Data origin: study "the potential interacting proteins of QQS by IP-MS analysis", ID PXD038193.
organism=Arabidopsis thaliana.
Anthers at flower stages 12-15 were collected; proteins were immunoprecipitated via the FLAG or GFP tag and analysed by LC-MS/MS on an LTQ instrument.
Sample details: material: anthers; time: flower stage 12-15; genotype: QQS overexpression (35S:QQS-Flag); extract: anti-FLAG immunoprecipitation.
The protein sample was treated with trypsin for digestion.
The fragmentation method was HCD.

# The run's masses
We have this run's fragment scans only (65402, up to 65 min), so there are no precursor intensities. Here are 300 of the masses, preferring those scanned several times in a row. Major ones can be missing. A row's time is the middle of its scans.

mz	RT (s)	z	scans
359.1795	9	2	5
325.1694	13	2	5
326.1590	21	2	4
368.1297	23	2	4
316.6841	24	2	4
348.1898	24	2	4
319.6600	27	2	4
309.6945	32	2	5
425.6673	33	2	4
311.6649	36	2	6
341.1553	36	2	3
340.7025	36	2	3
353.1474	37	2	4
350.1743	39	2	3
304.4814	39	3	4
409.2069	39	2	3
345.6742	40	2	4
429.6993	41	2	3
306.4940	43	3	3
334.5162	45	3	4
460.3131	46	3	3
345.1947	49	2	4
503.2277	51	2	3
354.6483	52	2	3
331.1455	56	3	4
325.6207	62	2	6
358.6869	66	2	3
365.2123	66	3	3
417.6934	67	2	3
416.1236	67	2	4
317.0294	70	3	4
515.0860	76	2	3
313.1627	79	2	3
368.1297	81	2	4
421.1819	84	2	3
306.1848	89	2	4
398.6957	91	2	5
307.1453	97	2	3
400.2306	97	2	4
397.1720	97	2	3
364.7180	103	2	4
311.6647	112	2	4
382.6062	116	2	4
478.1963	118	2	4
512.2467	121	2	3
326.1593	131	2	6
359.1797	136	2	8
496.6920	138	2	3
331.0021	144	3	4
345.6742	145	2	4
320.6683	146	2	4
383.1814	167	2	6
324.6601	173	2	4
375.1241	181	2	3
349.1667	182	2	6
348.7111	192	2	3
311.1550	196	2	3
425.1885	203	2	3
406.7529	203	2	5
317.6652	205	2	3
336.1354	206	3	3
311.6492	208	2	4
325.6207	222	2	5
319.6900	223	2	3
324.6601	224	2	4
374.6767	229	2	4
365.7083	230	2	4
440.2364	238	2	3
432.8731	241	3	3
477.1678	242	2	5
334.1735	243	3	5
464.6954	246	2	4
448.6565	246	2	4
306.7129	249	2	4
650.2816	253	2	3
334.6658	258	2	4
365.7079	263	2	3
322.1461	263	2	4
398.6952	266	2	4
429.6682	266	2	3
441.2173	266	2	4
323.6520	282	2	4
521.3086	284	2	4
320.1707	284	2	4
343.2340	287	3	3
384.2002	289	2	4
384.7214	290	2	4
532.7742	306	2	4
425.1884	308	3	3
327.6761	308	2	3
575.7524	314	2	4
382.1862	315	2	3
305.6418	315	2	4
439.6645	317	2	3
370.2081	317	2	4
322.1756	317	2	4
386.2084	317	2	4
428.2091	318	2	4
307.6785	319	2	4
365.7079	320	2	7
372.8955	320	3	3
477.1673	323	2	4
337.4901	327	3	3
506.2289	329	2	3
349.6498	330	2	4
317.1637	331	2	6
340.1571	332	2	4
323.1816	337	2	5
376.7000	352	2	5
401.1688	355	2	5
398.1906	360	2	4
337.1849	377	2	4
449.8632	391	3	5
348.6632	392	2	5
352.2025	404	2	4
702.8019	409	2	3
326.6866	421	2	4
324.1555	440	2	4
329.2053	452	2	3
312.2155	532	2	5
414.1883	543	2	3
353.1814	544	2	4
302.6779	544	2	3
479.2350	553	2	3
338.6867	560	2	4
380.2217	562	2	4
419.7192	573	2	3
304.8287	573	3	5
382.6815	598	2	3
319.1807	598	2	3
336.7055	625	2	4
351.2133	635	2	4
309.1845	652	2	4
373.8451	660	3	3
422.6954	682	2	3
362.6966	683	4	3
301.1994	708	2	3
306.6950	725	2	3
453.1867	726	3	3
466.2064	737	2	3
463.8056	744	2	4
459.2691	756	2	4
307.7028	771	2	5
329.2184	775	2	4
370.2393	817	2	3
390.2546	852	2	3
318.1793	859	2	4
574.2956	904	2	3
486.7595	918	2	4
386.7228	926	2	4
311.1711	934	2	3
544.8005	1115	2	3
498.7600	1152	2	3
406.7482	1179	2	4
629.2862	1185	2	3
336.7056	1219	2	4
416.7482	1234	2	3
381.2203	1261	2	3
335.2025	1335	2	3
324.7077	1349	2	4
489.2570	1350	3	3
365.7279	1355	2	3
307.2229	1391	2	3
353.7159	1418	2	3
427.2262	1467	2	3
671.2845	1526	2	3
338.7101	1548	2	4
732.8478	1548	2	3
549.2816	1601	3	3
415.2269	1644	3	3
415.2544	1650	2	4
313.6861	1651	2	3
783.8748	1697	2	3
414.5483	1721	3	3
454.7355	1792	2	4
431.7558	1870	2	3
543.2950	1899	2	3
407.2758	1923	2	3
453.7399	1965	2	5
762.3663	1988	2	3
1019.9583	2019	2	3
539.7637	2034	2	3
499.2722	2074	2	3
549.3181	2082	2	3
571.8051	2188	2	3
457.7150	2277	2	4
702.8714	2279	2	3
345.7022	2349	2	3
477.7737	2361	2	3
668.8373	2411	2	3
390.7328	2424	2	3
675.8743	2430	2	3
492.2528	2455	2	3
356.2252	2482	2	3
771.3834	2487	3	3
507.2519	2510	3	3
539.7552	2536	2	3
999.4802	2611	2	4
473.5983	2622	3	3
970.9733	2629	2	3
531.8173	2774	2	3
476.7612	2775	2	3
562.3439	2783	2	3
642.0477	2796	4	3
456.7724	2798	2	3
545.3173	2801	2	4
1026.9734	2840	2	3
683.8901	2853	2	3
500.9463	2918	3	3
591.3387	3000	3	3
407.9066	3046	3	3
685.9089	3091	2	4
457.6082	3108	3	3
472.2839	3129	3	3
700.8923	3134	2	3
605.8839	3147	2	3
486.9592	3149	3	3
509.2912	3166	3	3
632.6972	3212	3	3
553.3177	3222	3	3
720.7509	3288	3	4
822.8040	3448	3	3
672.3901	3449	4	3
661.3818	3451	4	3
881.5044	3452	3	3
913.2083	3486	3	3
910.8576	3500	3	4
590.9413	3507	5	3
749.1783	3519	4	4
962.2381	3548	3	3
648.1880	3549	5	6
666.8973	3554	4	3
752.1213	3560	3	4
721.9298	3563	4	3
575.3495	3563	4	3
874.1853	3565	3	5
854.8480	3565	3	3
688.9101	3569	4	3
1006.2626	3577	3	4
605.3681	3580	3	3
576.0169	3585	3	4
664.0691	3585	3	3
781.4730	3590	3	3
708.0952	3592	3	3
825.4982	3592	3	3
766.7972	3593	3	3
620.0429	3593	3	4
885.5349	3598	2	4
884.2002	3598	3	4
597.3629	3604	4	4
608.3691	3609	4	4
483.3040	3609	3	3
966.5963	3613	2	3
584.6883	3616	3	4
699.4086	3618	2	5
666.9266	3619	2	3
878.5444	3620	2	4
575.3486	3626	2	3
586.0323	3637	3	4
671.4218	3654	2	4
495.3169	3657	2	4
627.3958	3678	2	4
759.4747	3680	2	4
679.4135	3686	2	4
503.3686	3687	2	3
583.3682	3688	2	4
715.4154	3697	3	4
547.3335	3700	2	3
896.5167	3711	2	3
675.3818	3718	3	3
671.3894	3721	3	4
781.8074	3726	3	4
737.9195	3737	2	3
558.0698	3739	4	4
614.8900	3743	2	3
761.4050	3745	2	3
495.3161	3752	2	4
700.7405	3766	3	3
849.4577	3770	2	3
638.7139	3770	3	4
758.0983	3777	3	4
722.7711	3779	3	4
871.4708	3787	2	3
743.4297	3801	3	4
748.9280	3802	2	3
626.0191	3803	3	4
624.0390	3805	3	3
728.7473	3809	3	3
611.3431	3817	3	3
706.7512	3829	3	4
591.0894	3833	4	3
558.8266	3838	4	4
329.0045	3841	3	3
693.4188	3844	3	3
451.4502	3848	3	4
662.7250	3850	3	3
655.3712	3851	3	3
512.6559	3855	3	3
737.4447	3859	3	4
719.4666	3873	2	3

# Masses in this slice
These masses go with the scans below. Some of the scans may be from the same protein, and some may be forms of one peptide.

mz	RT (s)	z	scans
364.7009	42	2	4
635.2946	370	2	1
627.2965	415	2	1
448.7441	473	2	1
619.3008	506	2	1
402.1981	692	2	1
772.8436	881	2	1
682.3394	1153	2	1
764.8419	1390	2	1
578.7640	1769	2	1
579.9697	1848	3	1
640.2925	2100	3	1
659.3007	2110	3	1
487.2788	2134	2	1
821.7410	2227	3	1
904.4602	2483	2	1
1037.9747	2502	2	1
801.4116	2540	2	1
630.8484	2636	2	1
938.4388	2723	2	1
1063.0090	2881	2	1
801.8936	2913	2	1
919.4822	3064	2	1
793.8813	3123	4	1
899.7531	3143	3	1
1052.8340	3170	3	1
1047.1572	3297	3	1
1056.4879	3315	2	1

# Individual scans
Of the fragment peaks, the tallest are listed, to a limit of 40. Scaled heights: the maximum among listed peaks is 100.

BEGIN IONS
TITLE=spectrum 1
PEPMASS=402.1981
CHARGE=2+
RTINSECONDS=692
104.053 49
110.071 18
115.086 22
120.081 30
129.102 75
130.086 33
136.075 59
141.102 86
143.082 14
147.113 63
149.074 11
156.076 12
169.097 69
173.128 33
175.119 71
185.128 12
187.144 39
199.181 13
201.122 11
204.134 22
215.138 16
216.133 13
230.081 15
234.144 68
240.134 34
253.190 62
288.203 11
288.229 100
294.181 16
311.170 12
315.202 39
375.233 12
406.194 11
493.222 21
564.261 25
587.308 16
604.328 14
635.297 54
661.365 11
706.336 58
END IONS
Leading candidate: PAAASGDSK
Estimated confidence: 99%
Peak identities: a2 141.102; y1-H2O 129.102; b2 169.097; y2 234.144; y1 147.113; y8 706.336; y7 635.297; b3 240.134; y1-NH3 130.086; y6 564.261; int(AA-CO) 115.086; y5 493.222; int(AA) 143.082; y2-H2O 216.133; b4 311.170; y4 406.194

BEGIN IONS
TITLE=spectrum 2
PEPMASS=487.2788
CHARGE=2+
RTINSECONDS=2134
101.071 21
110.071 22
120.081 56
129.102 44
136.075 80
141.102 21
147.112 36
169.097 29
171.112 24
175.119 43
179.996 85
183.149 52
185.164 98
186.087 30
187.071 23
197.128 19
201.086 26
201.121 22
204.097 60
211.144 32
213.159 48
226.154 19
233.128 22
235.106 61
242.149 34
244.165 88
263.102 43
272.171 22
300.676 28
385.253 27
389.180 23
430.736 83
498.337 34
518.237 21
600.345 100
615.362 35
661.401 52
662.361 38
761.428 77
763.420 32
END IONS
Leading candidate: LPAYWVPK
Estimated confidence: 95%
Peak identities: y2 244.165; y7++ 430.736; Y immonium 136.075; a2 183.149; y1-H2O 129.102; y1 147.112; y6 763.420; b2 211.144; int(PAYW) 518.237; y2-H2O 226.154

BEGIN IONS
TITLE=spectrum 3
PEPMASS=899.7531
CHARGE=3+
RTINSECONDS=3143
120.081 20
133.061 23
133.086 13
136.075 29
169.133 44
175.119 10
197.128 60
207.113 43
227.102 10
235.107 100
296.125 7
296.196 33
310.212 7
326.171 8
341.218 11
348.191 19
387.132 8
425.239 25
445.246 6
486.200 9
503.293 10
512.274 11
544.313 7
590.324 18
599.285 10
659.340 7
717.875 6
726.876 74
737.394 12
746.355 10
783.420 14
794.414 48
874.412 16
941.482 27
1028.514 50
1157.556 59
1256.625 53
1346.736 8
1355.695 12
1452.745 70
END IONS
Leading candidate: C(cam)PEVLFQPSFVGMEAAGIHETTYN
Estimated confidence: 80%
Peak identities: Y immonium 136.075; y1 133.061; F immonium 120.081; b7 874.412; b6 746.355; b5 599.285; b4 486.200; b3 387.132; y2 296.125

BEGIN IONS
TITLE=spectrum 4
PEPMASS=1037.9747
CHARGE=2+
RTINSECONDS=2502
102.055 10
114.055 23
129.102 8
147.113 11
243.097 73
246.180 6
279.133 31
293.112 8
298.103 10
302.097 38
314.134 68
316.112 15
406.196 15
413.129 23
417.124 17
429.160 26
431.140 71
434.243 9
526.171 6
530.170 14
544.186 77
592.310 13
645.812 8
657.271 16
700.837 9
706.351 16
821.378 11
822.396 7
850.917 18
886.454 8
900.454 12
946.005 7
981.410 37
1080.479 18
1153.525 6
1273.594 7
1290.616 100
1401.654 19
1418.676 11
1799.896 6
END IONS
Leading candidate: (ac)-AEADDIQPIVC(cam)DNGTGMVK
Estimated confidence: 99%
Peak identities: y12 1290.616; b5 544.186; b2 243.097; int(EADD) 431.140; b3 314.134; int(ADD) 302.097; y9 981.410; b4 429.160; b1 114.055; y13-NH3 1401.654; y10 1080.479; b6 657.271; y7 706.351; int(EAD) 316.112; y6 592.310; y8 821.378; y13 1418.676; y1 147.113; int(EAD-H2O) 298.103; E immonium 102.055; y13-H2O++ 700.837; y4 434.243; y12++ 645.812; y1-H2O 129.102; y12-NH3 1273.594; y2 246.180; b5-H2O 526.171

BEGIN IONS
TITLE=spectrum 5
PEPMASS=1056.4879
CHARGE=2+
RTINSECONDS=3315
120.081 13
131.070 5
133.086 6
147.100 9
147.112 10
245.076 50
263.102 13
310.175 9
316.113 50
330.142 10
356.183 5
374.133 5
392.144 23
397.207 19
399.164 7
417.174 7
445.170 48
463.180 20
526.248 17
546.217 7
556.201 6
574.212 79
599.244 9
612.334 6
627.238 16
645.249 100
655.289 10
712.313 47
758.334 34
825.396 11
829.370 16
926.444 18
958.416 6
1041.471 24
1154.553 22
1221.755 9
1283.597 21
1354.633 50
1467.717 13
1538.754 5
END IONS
Leading candidate: (pyro)-QAFDEAIAELDTLGEESYK
Estimated confidence: 99%
Peak identities: b6 645.249; b5 574.212; int(DE) 245.076; y12 1354.633; int(DEA) 316.113; b4 445.170; y6 712.313; b7 758.334; y9 1041.471; int(FDE) 392.144; y10 1154.553; y11 1283.597; int(AFDE) 463.180; y3 397.207; y8 926.444; y4 526.248; b6-H2O 627.238; b8 829.370; int(FD) 263.102; F immonium 120.081; y13 1467.717; y7 825.396; y1 147.112; y5 655.289; b3 330.142; y2 310.175; a5 546.217; a4 417.174; b5-H2O 556.201; b9 958.416; y14 1538.754; int(FDE-H2O) 374.133

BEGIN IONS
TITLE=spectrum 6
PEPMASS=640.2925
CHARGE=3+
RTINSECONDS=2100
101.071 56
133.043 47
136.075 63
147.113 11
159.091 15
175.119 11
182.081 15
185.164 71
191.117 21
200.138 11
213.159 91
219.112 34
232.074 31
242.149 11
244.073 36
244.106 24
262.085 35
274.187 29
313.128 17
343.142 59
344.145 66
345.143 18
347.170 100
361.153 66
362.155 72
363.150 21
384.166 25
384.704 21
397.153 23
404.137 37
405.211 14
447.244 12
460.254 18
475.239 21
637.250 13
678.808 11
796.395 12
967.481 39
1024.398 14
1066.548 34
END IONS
Leading candidate: YPIEHGVVSNWDDMEK
Estimated confidence: 90%
Peak identities: Y immonium 136.075; W immonium 159.091; y8 1024.398; y5 637.250; b7 796.395; y1 147.113

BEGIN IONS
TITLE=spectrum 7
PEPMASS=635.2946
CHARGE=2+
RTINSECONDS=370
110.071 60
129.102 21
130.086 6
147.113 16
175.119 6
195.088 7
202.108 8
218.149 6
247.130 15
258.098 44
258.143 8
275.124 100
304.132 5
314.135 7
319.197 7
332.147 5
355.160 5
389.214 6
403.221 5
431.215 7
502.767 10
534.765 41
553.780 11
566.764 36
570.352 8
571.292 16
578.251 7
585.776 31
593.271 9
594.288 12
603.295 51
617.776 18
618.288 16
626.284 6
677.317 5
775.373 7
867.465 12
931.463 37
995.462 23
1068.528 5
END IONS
Leading candidate: HHGVM(ox)VGM(ox)NQK
Estimated confidence: 99%
Peak identities: b2 275.124; H immonium 110.071; p-CH4SO++ 603.295; y10-CH4SO++ 534.765; y9-CH4SO 931.463; y10++ 566.764; y9 995.462; y1-H2O 129.102; y1 147.113; a2 247.130; y5 593.271; y2-NH3 258.143; b3-H2O 314.135; int(HG) 195.088; b4 431.215; b5 578.251; y7-CH4SO 775.373; p-H2O++ 626.284; y1-NH3 130.086; y3 389.214; int(GVM(ox)) 304.132; b6 677.317; y10-CH4SO 1068.528; a4 403.221; b3 332.147

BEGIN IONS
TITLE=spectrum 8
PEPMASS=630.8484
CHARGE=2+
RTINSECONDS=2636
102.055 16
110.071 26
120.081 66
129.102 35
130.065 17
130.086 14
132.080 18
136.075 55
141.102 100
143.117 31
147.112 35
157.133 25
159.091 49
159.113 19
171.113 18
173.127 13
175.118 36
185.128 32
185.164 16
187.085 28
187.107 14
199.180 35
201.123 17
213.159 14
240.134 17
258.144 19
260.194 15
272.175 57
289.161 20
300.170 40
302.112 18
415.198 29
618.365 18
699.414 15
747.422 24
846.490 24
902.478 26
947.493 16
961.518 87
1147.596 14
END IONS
Leading candidate: LWDVETGSLIK
Estimated confidence: 99%
Peak identities: y9 961.518; a2 272.175; W immonium 159.091; b2 300.170; y1-H2O 129.102; y1 147.112; b3 415.198; y7 747.422; y8 846.490; int(GSL) 258.144; int(GSL-H2O) 240.134; E immonium 102.055; y2 260.194; y10 1147.596; y1-NH3 130.086

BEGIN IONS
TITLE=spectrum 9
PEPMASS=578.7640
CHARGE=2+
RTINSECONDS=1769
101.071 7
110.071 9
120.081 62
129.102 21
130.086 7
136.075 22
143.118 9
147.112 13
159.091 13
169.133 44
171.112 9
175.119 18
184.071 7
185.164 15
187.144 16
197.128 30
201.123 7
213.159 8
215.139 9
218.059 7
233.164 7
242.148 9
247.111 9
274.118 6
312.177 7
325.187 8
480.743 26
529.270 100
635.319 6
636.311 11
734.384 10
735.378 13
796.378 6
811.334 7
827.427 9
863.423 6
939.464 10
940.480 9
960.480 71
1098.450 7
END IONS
Leading candidate: GC(cam)GFVQFADR
Estimated confidence: 90%
Peak identities: F immonium 120.081; y1 175.119; y6 735.378; y5 636.311; y8 939.464; b2 218.059; Q immonium 101.071
Further peaks fit a co-eluting peptide: VPPEVMESIR, charge 2, m/z 578.81; its peaks: b2 197.128; y5 635.319; y6 734.384; y7 863.423; y8 960.480

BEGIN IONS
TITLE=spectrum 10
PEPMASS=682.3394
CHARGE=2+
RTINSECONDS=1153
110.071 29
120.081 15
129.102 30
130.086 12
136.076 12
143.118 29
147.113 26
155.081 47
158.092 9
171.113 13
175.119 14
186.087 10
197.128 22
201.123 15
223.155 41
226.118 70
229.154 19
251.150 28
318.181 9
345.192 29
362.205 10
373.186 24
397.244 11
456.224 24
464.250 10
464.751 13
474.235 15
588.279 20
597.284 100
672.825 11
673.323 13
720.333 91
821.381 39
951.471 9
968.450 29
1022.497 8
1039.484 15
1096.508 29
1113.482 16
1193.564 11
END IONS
Leading candidate: AVPGAFTPTC(cam)SQK
Estimated confidence: 99%
Peak identities: y11++ 597.284; y6 720.333; int(PGA) 226.118; int(PG) 155.081; y7 821.381; y1-H2O 129.102; y8 968.450; y10 1096.508; a2 143.118; y1 147.113; int(PGAF) 373.186; int(VP) 197.128; y11-H2O++ 588.279; F immonium 120.081; int(PGAFT) 474.235; y9 1039.484; b2 171.113; y1-NH3 130.086; y11 1193.564; y3 362.205

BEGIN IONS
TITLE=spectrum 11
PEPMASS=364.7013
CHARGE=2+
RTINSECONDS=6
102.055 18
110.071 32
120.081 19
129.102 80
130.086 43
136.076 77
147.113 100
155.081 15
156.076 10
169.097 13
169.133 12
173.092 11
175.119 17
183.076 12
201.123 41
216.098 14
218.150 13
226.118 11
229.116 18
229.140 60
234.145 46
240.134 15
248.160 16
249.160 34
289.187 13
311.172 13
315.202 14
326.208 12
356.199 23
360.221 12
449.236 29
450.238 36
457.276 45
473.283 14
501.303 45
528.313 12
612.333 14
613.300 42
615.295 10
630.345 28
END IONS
Leading candidate: EAAPAAAK
Estimated confidence: 99%
Peak identities: y1 147.113; y1-H2O 129.102; y5++ 229.140; y5 457.276; y1-NH3 130.086; y2-NH3 201.123; a1 102.055; int(AAP) 240.134; y3 289.187; y2 218.150; int(AAPA) 311.172; y4 360.221; b2-H2O 183.076; y6 528.313; a2 173.092

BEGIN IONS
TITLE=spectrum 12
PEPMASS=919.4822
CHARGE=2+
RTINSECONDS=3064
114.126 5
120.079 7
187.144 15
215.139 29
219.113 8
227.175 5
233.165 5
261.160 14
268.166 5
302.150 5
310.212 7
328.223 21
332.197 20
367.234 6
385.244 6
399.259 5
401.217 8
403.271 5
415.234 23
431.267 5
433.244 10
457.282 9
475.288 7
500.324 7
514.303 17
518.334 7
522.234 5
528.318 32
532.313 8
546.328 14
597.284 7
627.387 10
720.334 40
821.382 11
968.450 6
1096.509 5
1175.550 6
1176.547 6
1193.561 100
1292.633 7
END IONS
Relative to scan 10, the neutral mass is about 474.29 Da heavier. Shared peaks include that scan's y6, y7, y8, y10, y11 and y11++.
Leading candidate: TILFAVPGAFTPTC(cam)SQK
Estimated confidence: 99%
Peak identities: y11 1193.561; y6 720.334; b5-H2O 528.318; b2 215.139; int(FAVP) 415.234; b3 328.223; int(LFA) 332.197; a2 187.144; b5 546.328; int(LF) 261.160; y7 821.382; b6-H2O 627.387; b4-H2O 457.282; int(FA) 219.113; y11++ 597.284; F immonium 120.079; y12 1292.633; a5 518.334; b4 475.288; b3-H2O 310.212; y8 968.450; y11-H2O iso1 1176.547; y11-H2O 1175.550; int(LFAV) 431.267; y10 1096.509; y4 522.234; int(AVP) 268.166; int(IL) 227.175; int(LF-CO) 233.165

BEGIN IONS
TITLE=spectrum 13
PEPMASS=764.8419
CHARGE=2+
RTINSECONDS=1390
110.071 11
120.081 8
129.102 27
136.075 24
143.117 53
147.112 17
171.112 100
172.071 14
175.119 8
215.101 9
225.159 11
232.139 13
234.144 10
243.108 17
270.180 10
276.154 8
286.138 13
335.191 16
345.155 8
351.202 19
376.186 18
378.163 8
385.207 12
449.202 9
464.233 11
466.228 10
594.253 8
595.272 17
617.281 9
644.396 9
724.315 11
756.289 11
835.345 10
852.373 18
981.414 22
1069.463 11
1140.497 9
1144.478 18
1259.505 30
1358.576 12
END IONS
Leading candidate: VAVDYEQEMETSK
Estimated confidence: 99%
Peak identities: b2 171.112; a2 143.117; y10 1259.505; y1-H2O 129.102; Y immonium 136.075; y8 981.414; y9 1144.478; y7 852.373; y1 147.112; y5 595.272; y3 335.191; int(AVD) 286.138; b4 385.207; y11 1358.576; y6 724.315; y4 464.233; b3 270.180; y7-NH3 835.345; y2 234.144; int(VD) 215.101; int(AVDY) 449.202; int(VDY) 378.163

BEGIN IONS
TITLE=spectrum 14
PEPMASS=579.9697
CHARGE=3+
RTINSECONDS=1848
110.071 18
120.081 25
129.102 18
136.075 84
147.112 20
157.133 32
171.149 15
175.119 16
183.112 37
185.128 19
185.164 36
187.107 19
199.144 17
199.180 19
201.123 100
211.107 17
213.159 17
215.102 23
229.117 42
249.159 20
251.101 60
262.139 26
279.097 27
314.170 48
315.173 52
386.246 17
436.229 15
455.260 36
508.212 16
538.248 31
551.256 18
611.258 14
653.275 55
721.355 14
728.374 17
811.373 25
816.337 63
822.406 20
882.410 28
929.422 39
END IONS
Leading candidate: VLPAHSDPVTAVDFNR
Estimated confidence: 90%
Peak identities: a2 185.164; F immonium 120.081; y7 822.406; y4 551.256; H immonium 110.071; b2 213.159; y1 175.119; y3 436.229; y6 721.355
Further peaks fit a co-eluting peptide: EVLYDFEDK, charge 2, m/z 579.27; its peaks: y1 147.112; b2 229.117; y2 262.139; y4 538.248; y5 653.275; y6 816.337; y7 929.422

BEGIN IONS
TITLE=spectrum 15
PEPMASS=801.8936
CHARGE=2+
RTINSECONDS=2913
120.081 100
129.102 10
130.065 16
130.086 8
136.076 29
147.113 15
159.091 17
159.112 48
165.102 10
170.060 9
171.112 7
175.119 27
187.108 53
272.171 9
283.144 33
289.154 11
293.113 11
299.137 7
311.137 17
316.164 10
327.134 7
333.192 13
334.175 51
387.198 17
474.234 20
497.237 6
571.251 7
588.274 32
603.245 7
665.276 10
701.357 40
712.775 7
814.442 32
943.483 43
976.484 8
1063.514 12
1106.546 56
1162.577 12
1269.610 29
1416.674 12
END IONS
Leading candidate: SVFYYEILNSPDR
Estimated confidence: 99%
Peak identities: F immonium 120.081; y9 1106.546; b2 187.108; b3 334.175; a2 159.112; y8 943.483; y6 701.357; int(FY-CO) 283.144; y5 588.274; y7 814.442; Y immonium 136.076; y10 1269.610; y1 175.119; y4 474.234; int(FY) 311.137; y3 387.198; y11 1416.674; int(YE) 293.113; b3-H2O 316.164; int(NSP) 299.137; int(FYYE) 603.245; int(YY) 327.134; y5-NH3 571.251; b4 497.237

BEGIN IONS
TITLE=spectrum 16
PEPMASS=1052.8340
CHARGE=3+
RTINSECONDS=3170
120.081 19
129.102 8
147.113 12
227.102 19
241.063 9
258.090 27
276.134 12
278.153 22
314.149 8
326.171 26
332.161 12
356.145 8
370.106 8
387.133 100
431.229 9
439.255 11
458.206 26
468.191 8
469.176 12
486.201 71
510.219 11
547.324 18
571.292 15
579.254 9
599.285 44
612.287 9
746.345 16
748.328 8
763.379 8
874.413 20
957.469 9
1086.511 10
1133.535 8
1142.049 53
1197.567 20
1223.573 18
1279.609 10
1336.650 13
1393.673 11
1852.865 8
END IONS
Leading candidate: C(cam)PEVLFQPSFVGMEAAGIHETTYNSIMK
Estimated confidence: 99%
Peak identities: b3 387.133; b4 486.201; y21++ 1142.049; b5 599.285; b2 258.090; a4 458.206; int(PEV) 326.171; y2 278.153; y22-NH3++ 1197.567; b7 874.413; int(PE) 227.102; F immonium 120.081; y10 1223.573; b6 746.345; a5 571.292; y11 1336.650; y1 147.113; int(PSF) 332.161; int(FQ) 276.134; int(PEVL) 439.255; y12 1393.673; y9 1086.511; y23++ 1279.609; int(PSFV) 431.229; y8 957.469; y10++ 612.287; b4-H2O 468.191; y21-NH3++ 1133.535; int(PSF-H2O) 314.149; y1-H2O 129.102; y17 1852.865

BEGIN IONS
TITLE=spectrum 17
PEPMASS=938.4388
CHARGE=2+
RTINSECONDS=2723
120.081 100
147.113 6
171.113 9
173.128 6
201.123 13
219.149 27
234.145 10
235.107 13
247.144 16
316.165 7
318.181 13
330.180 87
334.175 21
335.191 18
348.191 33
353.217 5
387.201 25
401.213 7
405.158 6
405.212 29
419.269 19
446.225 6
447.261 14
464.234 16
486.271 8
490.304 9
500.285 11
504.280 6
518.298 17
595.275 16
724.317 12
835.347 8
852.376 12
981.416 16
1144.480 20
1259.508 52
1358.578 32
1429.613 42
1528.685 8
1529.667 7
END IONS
Against scan 13, the neutral mass is about 347.19 Da heavier. The peaks in common include scan 13's y4, y5, y6, y7, y8, y9, y10 and y11. Shifted by that mass: that scan's b2 to 518.298 (b5 here).
Leading candidate: LSFVAVDYEQEMETSK
Estimated confidence: 99%
Peak identities: F immonium 120.081; b3-H2O 330.180; y10 1259.508; y12 1429.613; b3 348.191; y11 1358.578; int(SFVA) 405.212; int(FV-CO) 219.149; int(SFV) 334.175; y9 1144.480; y3 335.191; b5 518.298; int(FV) 247.144; y5 595.275; y4 464.234; y8 981.416; b4 447.261; int(SF) 235.107; b2 201.123; int(FVA) 318.181; y7 852.376; y6 724.317; b5-H2O 500.285; y2 234.145; int(VA) 171.113; a5 490.304; y13 1528.685; y7-NH3 835.347; int(SFV-H2O) 316.165; y1 147.113; y4-H2O 446.225; a2 173.128

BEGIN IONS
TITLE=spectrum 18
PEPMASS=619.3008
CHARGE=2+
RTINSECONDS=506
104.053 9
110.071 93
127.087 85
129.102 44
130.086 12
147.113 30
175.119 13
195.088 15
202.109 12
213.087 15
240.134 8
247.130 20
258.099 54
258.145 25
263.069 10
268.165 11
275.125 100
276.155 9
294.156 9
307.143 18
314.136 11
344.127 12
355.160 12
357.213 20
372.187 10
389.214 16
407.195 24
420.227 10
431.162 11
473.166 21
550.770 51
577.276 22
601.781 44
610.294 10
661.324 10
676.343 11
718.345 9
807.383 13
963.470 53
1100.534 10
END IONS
Compared with scan 7, this peptide measures about 31.99 Da lighter. The peaks in common include scan 7's b2, y1 and y3. Shifted by that mass, divided by the ion's charge: that scan's y9 to 963.470, y10++ to 550.770.
Leading candidate: HHGVMVGMNQK
Estimated confidence: 99%
Peak identities: b2 275.125; H immonium 110.071; y9 963.470; y10++ 550.770; y1-H2O 129.102; y1 147.113; y2-NH3 258.145; y5 577.276; a2 247.130; y3 389.214; int(HG) 195.088; y7 807.383; y1-NH3 130.086; b3-H2O 314.136; y6 676.343; p-H2O++ 610.294; y10 1100.534; y3-NH3 372.187; b6 661.324; M immonium 104.053; b7 718.345; int(HGV) 294.156

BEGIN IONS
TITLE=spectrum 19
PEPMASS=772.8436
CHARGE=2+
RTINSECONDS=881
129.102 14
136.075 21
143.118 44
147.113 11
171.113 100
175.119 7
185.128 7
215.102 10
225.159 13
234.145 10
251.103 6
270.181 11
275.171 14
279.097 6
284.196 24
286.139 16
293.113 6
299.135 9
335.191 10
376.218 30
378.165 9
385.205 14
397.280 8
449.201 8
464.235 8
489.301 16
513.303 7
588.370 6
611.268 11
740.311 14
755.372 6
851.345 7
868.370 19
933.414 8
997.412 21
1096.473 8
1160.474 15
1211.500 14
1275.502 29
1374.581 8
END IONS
Against scan 13, the neutral mass is about 16.00 Da heavier. The peaks in common include that scan's b2, b3, b4, y1, y2, y3 and y4. Moved by the same mass: scan 13's y5 to 611.268, y6 to 740.311, y7 to 868.370, y8 to 997.412, y9 to 1160.474.
Leading candidate: VAVDYEQEM(ox)ETSK
Estimated confidence: 99%
Peak identities: b2 171.113; a2 143.118; y10 1275.502; y8 997.412; Y immonium 136.075; y7 868.370; int(AVD) 286.139; y9 1160.474; b4 385.205; y10-CH4SO 1211.500; y1-H2O 129.102; y6 740.311; b3 270.181; y1 147.113; y5 611.268; y2 234.145; int(VD) 215.102; y3 335.191; int(VDY) 378.165; y11 1374.581; y8-CH4SO 933.414; int(AVDY) 449.201; y4 464.235; y9-CH4SO 1096.473; y7-NH3 851.345; int(DY) 279.097; int(DY-CO) 251.103; int(YE) 293.113

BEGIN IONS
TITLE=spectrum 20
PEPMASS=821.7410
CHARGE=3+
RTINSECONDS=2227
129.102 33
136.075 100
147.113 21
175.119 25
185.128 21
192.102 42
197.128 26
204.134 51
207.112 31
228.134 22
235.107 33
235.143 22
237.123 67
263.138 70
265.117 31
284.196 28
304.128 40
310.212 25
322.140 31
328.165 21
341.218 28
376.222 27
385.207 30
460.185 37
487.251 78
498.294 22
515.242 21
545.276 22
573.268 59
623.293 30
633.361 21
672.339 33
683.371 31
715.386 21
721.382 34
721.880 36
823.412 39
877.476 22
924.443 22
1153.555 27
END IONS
Leading candidate: YTGMEQLDVIDTQTGKPVPADGK
Estimated confidence: 90%
Peak identities: Y immonium 136.075; y5 487.251; a2 237.123; y2 204.134; b3-H2O 304.128; y1-H2O 129.102; b3 322.140; b2 265.117; y7 683.371; y17++ 877.476; y1 147.113

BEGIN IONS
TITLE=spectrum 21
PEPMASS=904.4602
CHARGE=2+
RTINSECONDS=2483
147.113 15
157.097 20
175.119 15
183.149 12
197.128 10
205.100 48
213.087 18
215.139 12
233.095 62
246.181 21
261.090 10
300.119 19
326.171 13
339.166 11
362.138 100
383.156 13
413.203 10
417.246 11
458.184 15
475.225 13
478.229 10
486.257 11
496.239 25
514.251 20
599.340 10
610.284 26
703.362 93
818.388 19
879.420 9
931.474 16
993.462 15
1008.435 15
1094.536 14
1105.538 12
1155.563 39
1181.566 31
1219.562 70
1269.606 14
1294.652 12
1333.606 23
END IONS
Leading candidate: LPDSTLSYLDPSTGDVK
Estimated confidence: 90%
Peak identities: y7 703.362; y11 1181.566; b5-H2O 496.239; y2 246.181; b5 514.251; int(PDS) 300.119; y8 818.388; y9 931.474; y1 147.113; int(PSTGD) 458.184; y10 1094.536; b3 326.171; a2 183.149; b10 1105.538; y12 1294.652; a5 486.257; b4 413.203
Further peaks fit a co-eluting peptide: TMEINPENSIM(ox)DELR, charge 2, m/z 904.41; its peaks: y1 175.119; b2 233.095; b3 362.138; y3 417.246; b4 475.225; y7 879.420; y8 993.462; y10 1219.562; y11 1333.606

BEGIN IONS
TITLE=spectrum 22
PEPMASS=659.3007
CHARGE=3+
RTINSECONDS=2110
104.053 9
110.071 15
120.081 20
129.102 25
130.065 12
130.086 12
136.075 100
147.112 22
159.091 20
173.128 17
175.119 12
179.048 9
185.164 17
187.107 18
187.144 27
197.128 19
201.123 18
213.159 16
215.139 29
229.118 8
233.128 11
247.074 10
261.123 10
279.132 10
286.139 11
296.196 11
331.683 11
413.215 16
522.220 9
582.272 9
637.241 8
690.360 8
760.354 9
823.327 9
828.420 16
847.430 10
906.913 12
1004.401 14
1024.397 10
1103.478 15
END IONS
Leading candidate: YPIEH(cam)GVVSNWDDMEK
Estimated confidence: 25%
Next best: YPIE(cam)HGVVSNWDDMEK (15%)
The peaks do not settle the modification site.
Peak identities (top candidate): Y immonium 136.075; y1-H2O 129.102; y1 147.112; W immonium 159.091; H immonium 110.071; y1-NH3 130.086; y15++ 906.913; a2 233.128; b2 261.123; y8 1024.397; y4 522.220; M immonium 104.053; y6 823.327; y5 637.241; int(PIEH(cam)GV) 690.360

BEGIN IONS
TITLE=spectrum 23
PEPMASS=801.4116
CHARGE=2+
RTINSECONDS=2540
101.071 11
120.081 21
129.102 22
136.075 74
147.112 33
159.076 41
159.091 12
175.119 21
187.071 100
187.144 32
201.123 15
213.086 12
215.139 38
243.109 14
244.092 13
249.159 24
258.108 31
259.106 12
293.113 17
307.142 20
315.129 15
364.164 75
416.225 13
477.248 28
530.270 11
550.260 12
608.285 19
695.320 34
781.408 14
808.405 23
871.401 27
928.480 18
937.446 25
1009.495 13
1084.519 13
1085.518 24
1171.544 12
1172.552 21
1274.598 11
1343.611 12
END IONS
Leading candidate: TLIDDENPPVSFVR
Estimated confidence: 60%
Peak identities: b2 215.139; a2 187.144; y1 175.119; F immonium 120.081; y11 1274.598

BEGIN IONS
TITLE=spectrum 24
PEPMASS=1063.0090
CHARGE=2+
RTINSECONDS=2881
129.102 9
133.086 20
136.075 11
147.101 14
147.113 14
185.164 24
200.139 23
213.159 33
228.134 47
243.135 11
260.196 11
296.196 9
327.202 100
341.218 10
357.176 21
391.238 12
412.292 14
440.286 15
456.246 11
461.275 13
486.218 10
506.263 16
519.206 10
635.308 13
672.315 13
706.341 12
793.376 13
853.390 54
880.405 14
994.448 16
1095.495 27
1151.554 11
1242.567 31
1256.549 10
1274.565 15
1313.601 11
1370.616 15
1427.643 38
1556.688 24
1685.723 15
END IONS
Leading candidate: VLNLEEGGAFTNSSAEDMLK
Estimated confidence: 99%
Peak identities: b3 327.202; int(LN) 228.134; y14 1427.643; b2 213.159; y11 1242.567; y10 1095.495; a2 185.164; y15 1556.688; int(LN-CO) 200.139; int(NLE) 357.176; y9 994.448; y4 506.263; y16 1685.723; b4 440.286; y13 1370.616; y8 880.405; a4 412.292; y1 147.113; y5 635.308; y7 793.376; y3 391.238; y6 706.341; y2 260.196; y12 1313.601; int(LE) 243.135; int(LNL) 341.218; int(NLEE) 486.218; y1-H2O 129.102

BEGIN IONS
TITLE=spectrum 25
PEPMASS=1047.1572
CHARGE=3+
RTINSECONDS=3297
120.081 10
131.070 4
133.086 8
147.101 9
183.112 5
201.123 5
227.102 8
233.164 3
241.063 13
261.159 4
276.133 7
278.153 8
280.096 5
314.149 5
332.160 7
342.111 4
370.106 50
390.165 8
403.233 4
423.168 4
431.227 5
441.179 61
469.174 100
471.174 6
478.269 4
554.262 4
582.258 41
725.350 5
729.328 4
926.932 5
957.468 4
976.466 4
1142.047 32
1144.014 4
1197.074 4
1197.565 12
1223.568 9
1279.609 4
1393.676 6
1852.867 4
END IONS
Leading candidate: C(pyrocam)PEVLFQPSFVGMEAAGIHETTYNSIMK
Estimated confidence: 40%
Peak identities: b4 469.174; a4 441.179; b3 370.106; b5 582.258; y21++ 1142.047; b2 241.063; y22-NH3++ 1197.565; F immonium 120.081; y10 1223.568; int(PE) 227.102; y2 278.153; int(PSF) 332.160; int(FQ) 276.133; y12 1393.676; y17++ 926.932; int(PSFV) 431.227; int(SI) 201.123; int(SI-H2O) 183.112; int(PSF-H2O) 314.149; int(LF) 261.159; y22-H2O++ 1197.074; b6 729.328; y23++ 1279.609; y18++ 976.466; y8 957.468; y17 1852.867; y4 478.269; a5 554.262; a3 342.111; int(LF-CO) 233.164

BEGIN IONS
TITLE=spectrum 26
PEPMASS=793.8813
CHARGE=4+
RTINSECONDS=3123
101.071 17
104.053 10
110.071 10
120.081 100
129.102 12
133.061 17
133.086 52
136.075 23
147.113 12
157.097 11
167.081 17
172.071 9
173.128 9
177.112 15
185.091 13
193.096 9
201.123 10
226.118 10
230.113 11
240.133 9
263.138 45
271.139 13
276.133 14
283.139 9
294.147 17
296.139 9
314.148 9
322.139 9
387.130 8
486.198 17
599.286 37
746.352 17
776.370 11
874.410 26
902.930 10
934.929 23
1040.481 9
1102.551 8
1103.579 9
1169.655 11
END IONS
Compared with scan 16, the neutral mass is about 16.02 Da heavier. Recurring here: scan 16's b3, b4, b5, b6, b7 and y1.
Leading candidate: C(cam)PEVLFQPSFVGMEAAGIHETTYNSIM(ox)K
Estimated confidence: 90%
Peak identities: F immonium 120.081; b5 599.286; b7 874.410; y17++ 934.929; Y immonium 136.075; y2 294.147; int(PS-H2O) 167.081; b6 746.352; Q immonium 101.071; b4 486.198; int(FQ) 276.133; int(PS) 185.091; y1-H2O 129.102; y1 147.113; int(VG) 157.097; y14++ 776.370; int(SI) 201.123; M immonium 104.053; y17-CH4SO++ 902.930; H immonium 110.071; int(QP) 226.118; y5-NH3++ 296.139; b9-H2O 1040.481; int(SI-CO) 173.128; b3 387.130

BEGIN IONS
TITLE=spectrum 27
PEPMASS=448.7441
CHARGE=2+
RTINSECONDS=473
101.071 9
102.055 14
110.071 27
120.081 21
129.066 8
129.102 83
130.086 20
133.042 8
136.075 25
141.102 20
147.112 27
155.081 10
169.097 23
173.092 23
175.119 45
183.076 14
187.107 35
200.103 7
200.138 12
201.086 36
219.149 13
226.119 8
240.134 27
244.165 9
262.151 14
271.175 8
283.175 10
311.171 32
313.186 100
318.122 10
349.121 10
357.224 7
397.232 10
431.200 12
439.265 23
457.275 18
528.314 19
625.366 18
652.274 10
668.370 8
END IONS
Compared with scan 11, this peptide measures about 168.09 Da heavier. Shifted by that mass, divided by the ion's charge: scan 11's y3 to 457.275 (y5 here), y4 to 528.314 (y6 here), y5 to 625.366 (y7 here), y5++ to 313.186 (y7++ here).
Leading candidate: EAAPAAAKPA
Estimated confidence: 99%
Peak identities: y7++ 313.186; b2 201.086; y2 187.107; int(AAPA) 311.171; int(AAP) 240.134; int(PAAAK) 439.265; a2 173.092; y2-H2O 169.097; y6 528.314; y7 625.366; y5 457.275; a1 102.055; b2-H2O 183.076; int(AAK) 271.175

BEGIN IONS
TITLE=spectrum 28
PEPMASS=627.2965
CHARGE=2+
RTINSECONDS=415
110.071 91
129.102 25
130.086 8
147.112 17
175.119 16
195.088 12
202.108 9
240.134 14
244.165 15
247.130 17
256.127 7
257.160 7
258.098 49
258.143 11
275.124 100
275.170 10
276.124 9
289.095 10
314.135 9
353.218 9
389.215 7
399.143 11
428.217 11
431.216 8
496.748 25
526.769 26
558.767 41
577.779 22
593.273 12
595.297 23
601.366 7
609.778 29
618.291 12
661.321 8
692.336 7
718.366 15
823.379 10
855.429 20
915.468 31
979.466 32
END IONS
Relative to scan 7, this peptide measures about 16.00 Da lighter. The peaks in common include that scan's b2, b4, y1, y3 and y5. Shifted by that mass, divided by the ion's charge: that scan's b6 to 661.321, y9 to 979.466, y10++ to 558.767.
Leading candidate: HHGVMVGM(ox)NQK
Estimated confidence: 99%
Peak identities: b2 275.124; H immonium 110.071; y10++ 558.767; y9 979.466; y9-CH4SO 915.468; y10-CH4SO++ 526.769; y1-H2O 129.102; p-CH4SO++ 595.297; a2 247.130; y1 147.112; y5 593.273; int(HG) 195.088; p-H2O++ 618.291; y2-NH3 258.143; y7 823.379; y2 275.170; b3-H2O 314.135; y1-NH3 130.086; b6 661.321; b4 431.216; y2-H2O 257.160; y3 389.215; y6 692.336

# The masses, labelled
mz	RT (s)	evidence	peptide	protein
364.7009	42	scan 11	EAAPAAAK	GRF1
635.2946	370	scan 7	HHGVM(ox)VGM(ox)NQK	ACT2 (or a close relative)
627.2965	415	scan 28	HHGVMVGM(ox)NQK	ACT2 (or a close relative)
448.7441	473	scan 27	EAAPAAAKPA	GRF1
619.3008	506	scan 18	HHGVMVGMNQK	ACT2 (or a close relative)
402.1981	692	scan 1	PAAASGDSK	GRF1 (or a close relative)
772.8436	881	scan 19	VAVDYEQEM(ox)ETSK	ACT2 (or a close relative)
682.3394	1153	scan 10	AVPGAFTPTC(cam)SQK	PRXIIE
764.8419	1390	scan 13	VAVDYEQEMETSK	ACT2 (or a close relative)
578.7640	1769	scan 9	GC(cam)GFVQFADR	RBP47B
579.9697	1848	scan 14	VLPAHSDPVTAVDFNR	non-specific serine/threonine protein kinase (A0A7G2EWH7)
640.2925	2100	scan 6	YPIEHGVVSNWDDMEK	ACT2 (or a close relative)
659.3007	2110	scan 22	YPIEH(cam)GVVSNWDDMEK (only a guess)	ACT2 (or a close relative), if the peptide is right
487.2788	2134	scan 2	LPAYWVPK	AAE7
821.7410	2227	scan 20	YTGMEQLDVIDTQTGKPVPADGK	AAE7
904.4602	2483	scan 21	LPDSTLSYLDPSTGDVK	PRXIIE
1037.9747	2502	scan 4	(ac)-AEADDIQPIVC(cam)DNGTGMVK	ACT2
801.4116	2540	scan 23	TLIDDENPPVSFVR (uncertain)	non-specific serine/threonine protein kinase (A0A7G2EWH7), if the peptide is right
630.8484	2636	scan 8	LWDVETGSLIK	non-specific serine/threonine protein kinase (A0A7G2EWH7)
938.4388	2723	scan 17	LSFVAVDYEQEMETSK	ACT2 (or a close relative)
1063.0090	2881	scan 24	VLNLEEGGAFTNSSAEDMLK	PRXIIE
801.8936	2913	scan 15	SVFYYEILNSPDR	GRF1 (or a close relative)
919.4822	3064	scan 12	TILFAVPGAFTPTC(cam)SQK	PRXIIE
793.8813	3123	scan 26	C(cam)PEVLFQPSFVGMEAAGIHETTYNSIM(ox)K	ACT2 (or a close relative)
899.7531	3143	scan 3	C(cam)PEVLFQPSFVGMEAAGIHETTYN (uncertain)	ACT2 (or a close relative), if the peptide is right
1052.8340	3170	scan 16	C(cam)PEVLFQPSFVGMEAAGIHETTYNSIMK	ACT2 (or a close relative)
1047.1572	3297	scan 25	C(pyrocam)PEVLFQPSFVGMEAAGIHETTYNSIMK (only a guess)	ACT2 (or a close relative), if the peptide is right
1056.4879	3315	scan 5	(pyro)-QAFDEAIAELDTLGEESYK	GRF1 (or a close relative)

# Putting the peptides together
- Scans 1, 5, 11, 15 and 27: 5 peptides of 14-3-3-like protein GF14 chi (GRF1, P42643). These scans cover residues 118-126, 186-198, 205-223 and 253-262 of its 267 residues. 3 of the peptides could also come from a close relative.
- Scans 2 and 20: 2 peptides of Acetate/butyrate--CoA ligase AAE7, peroxisomal (AAE7, Q8VZF1). These scans cover residues 380-402 and 527-534 of its 569 residues.
- Scans 4, 6, 7, 13, 16, 17, 18, 19, 26 and 28: 6 peptides of Actin-2 (ACT2, Q96292). These scans cover residues 2-20, 42-52, 71-86, 218-233 and 259-286 of its 377 residues. 5 of the peptides could also come from a close relative. Scans 3, 22 and 25 may belong here too.
- Scans 8 and 14: 2 peptides of non-specific serine/threonine protein kinase (AT9943_LOCUS13169, A0A7G2EWH7). These scans cover residues 97-107 and 150-165 of its 571 residues. Scan 23 may belong here too.
- Scans 10, 12, 21 and 24: 4 peptides of Peroxiredoxin-2E, chloroplastic (PRXIIE, Q949U7). These scans cover residues 79-95, 108-124 and 213-232 of its 234 residues.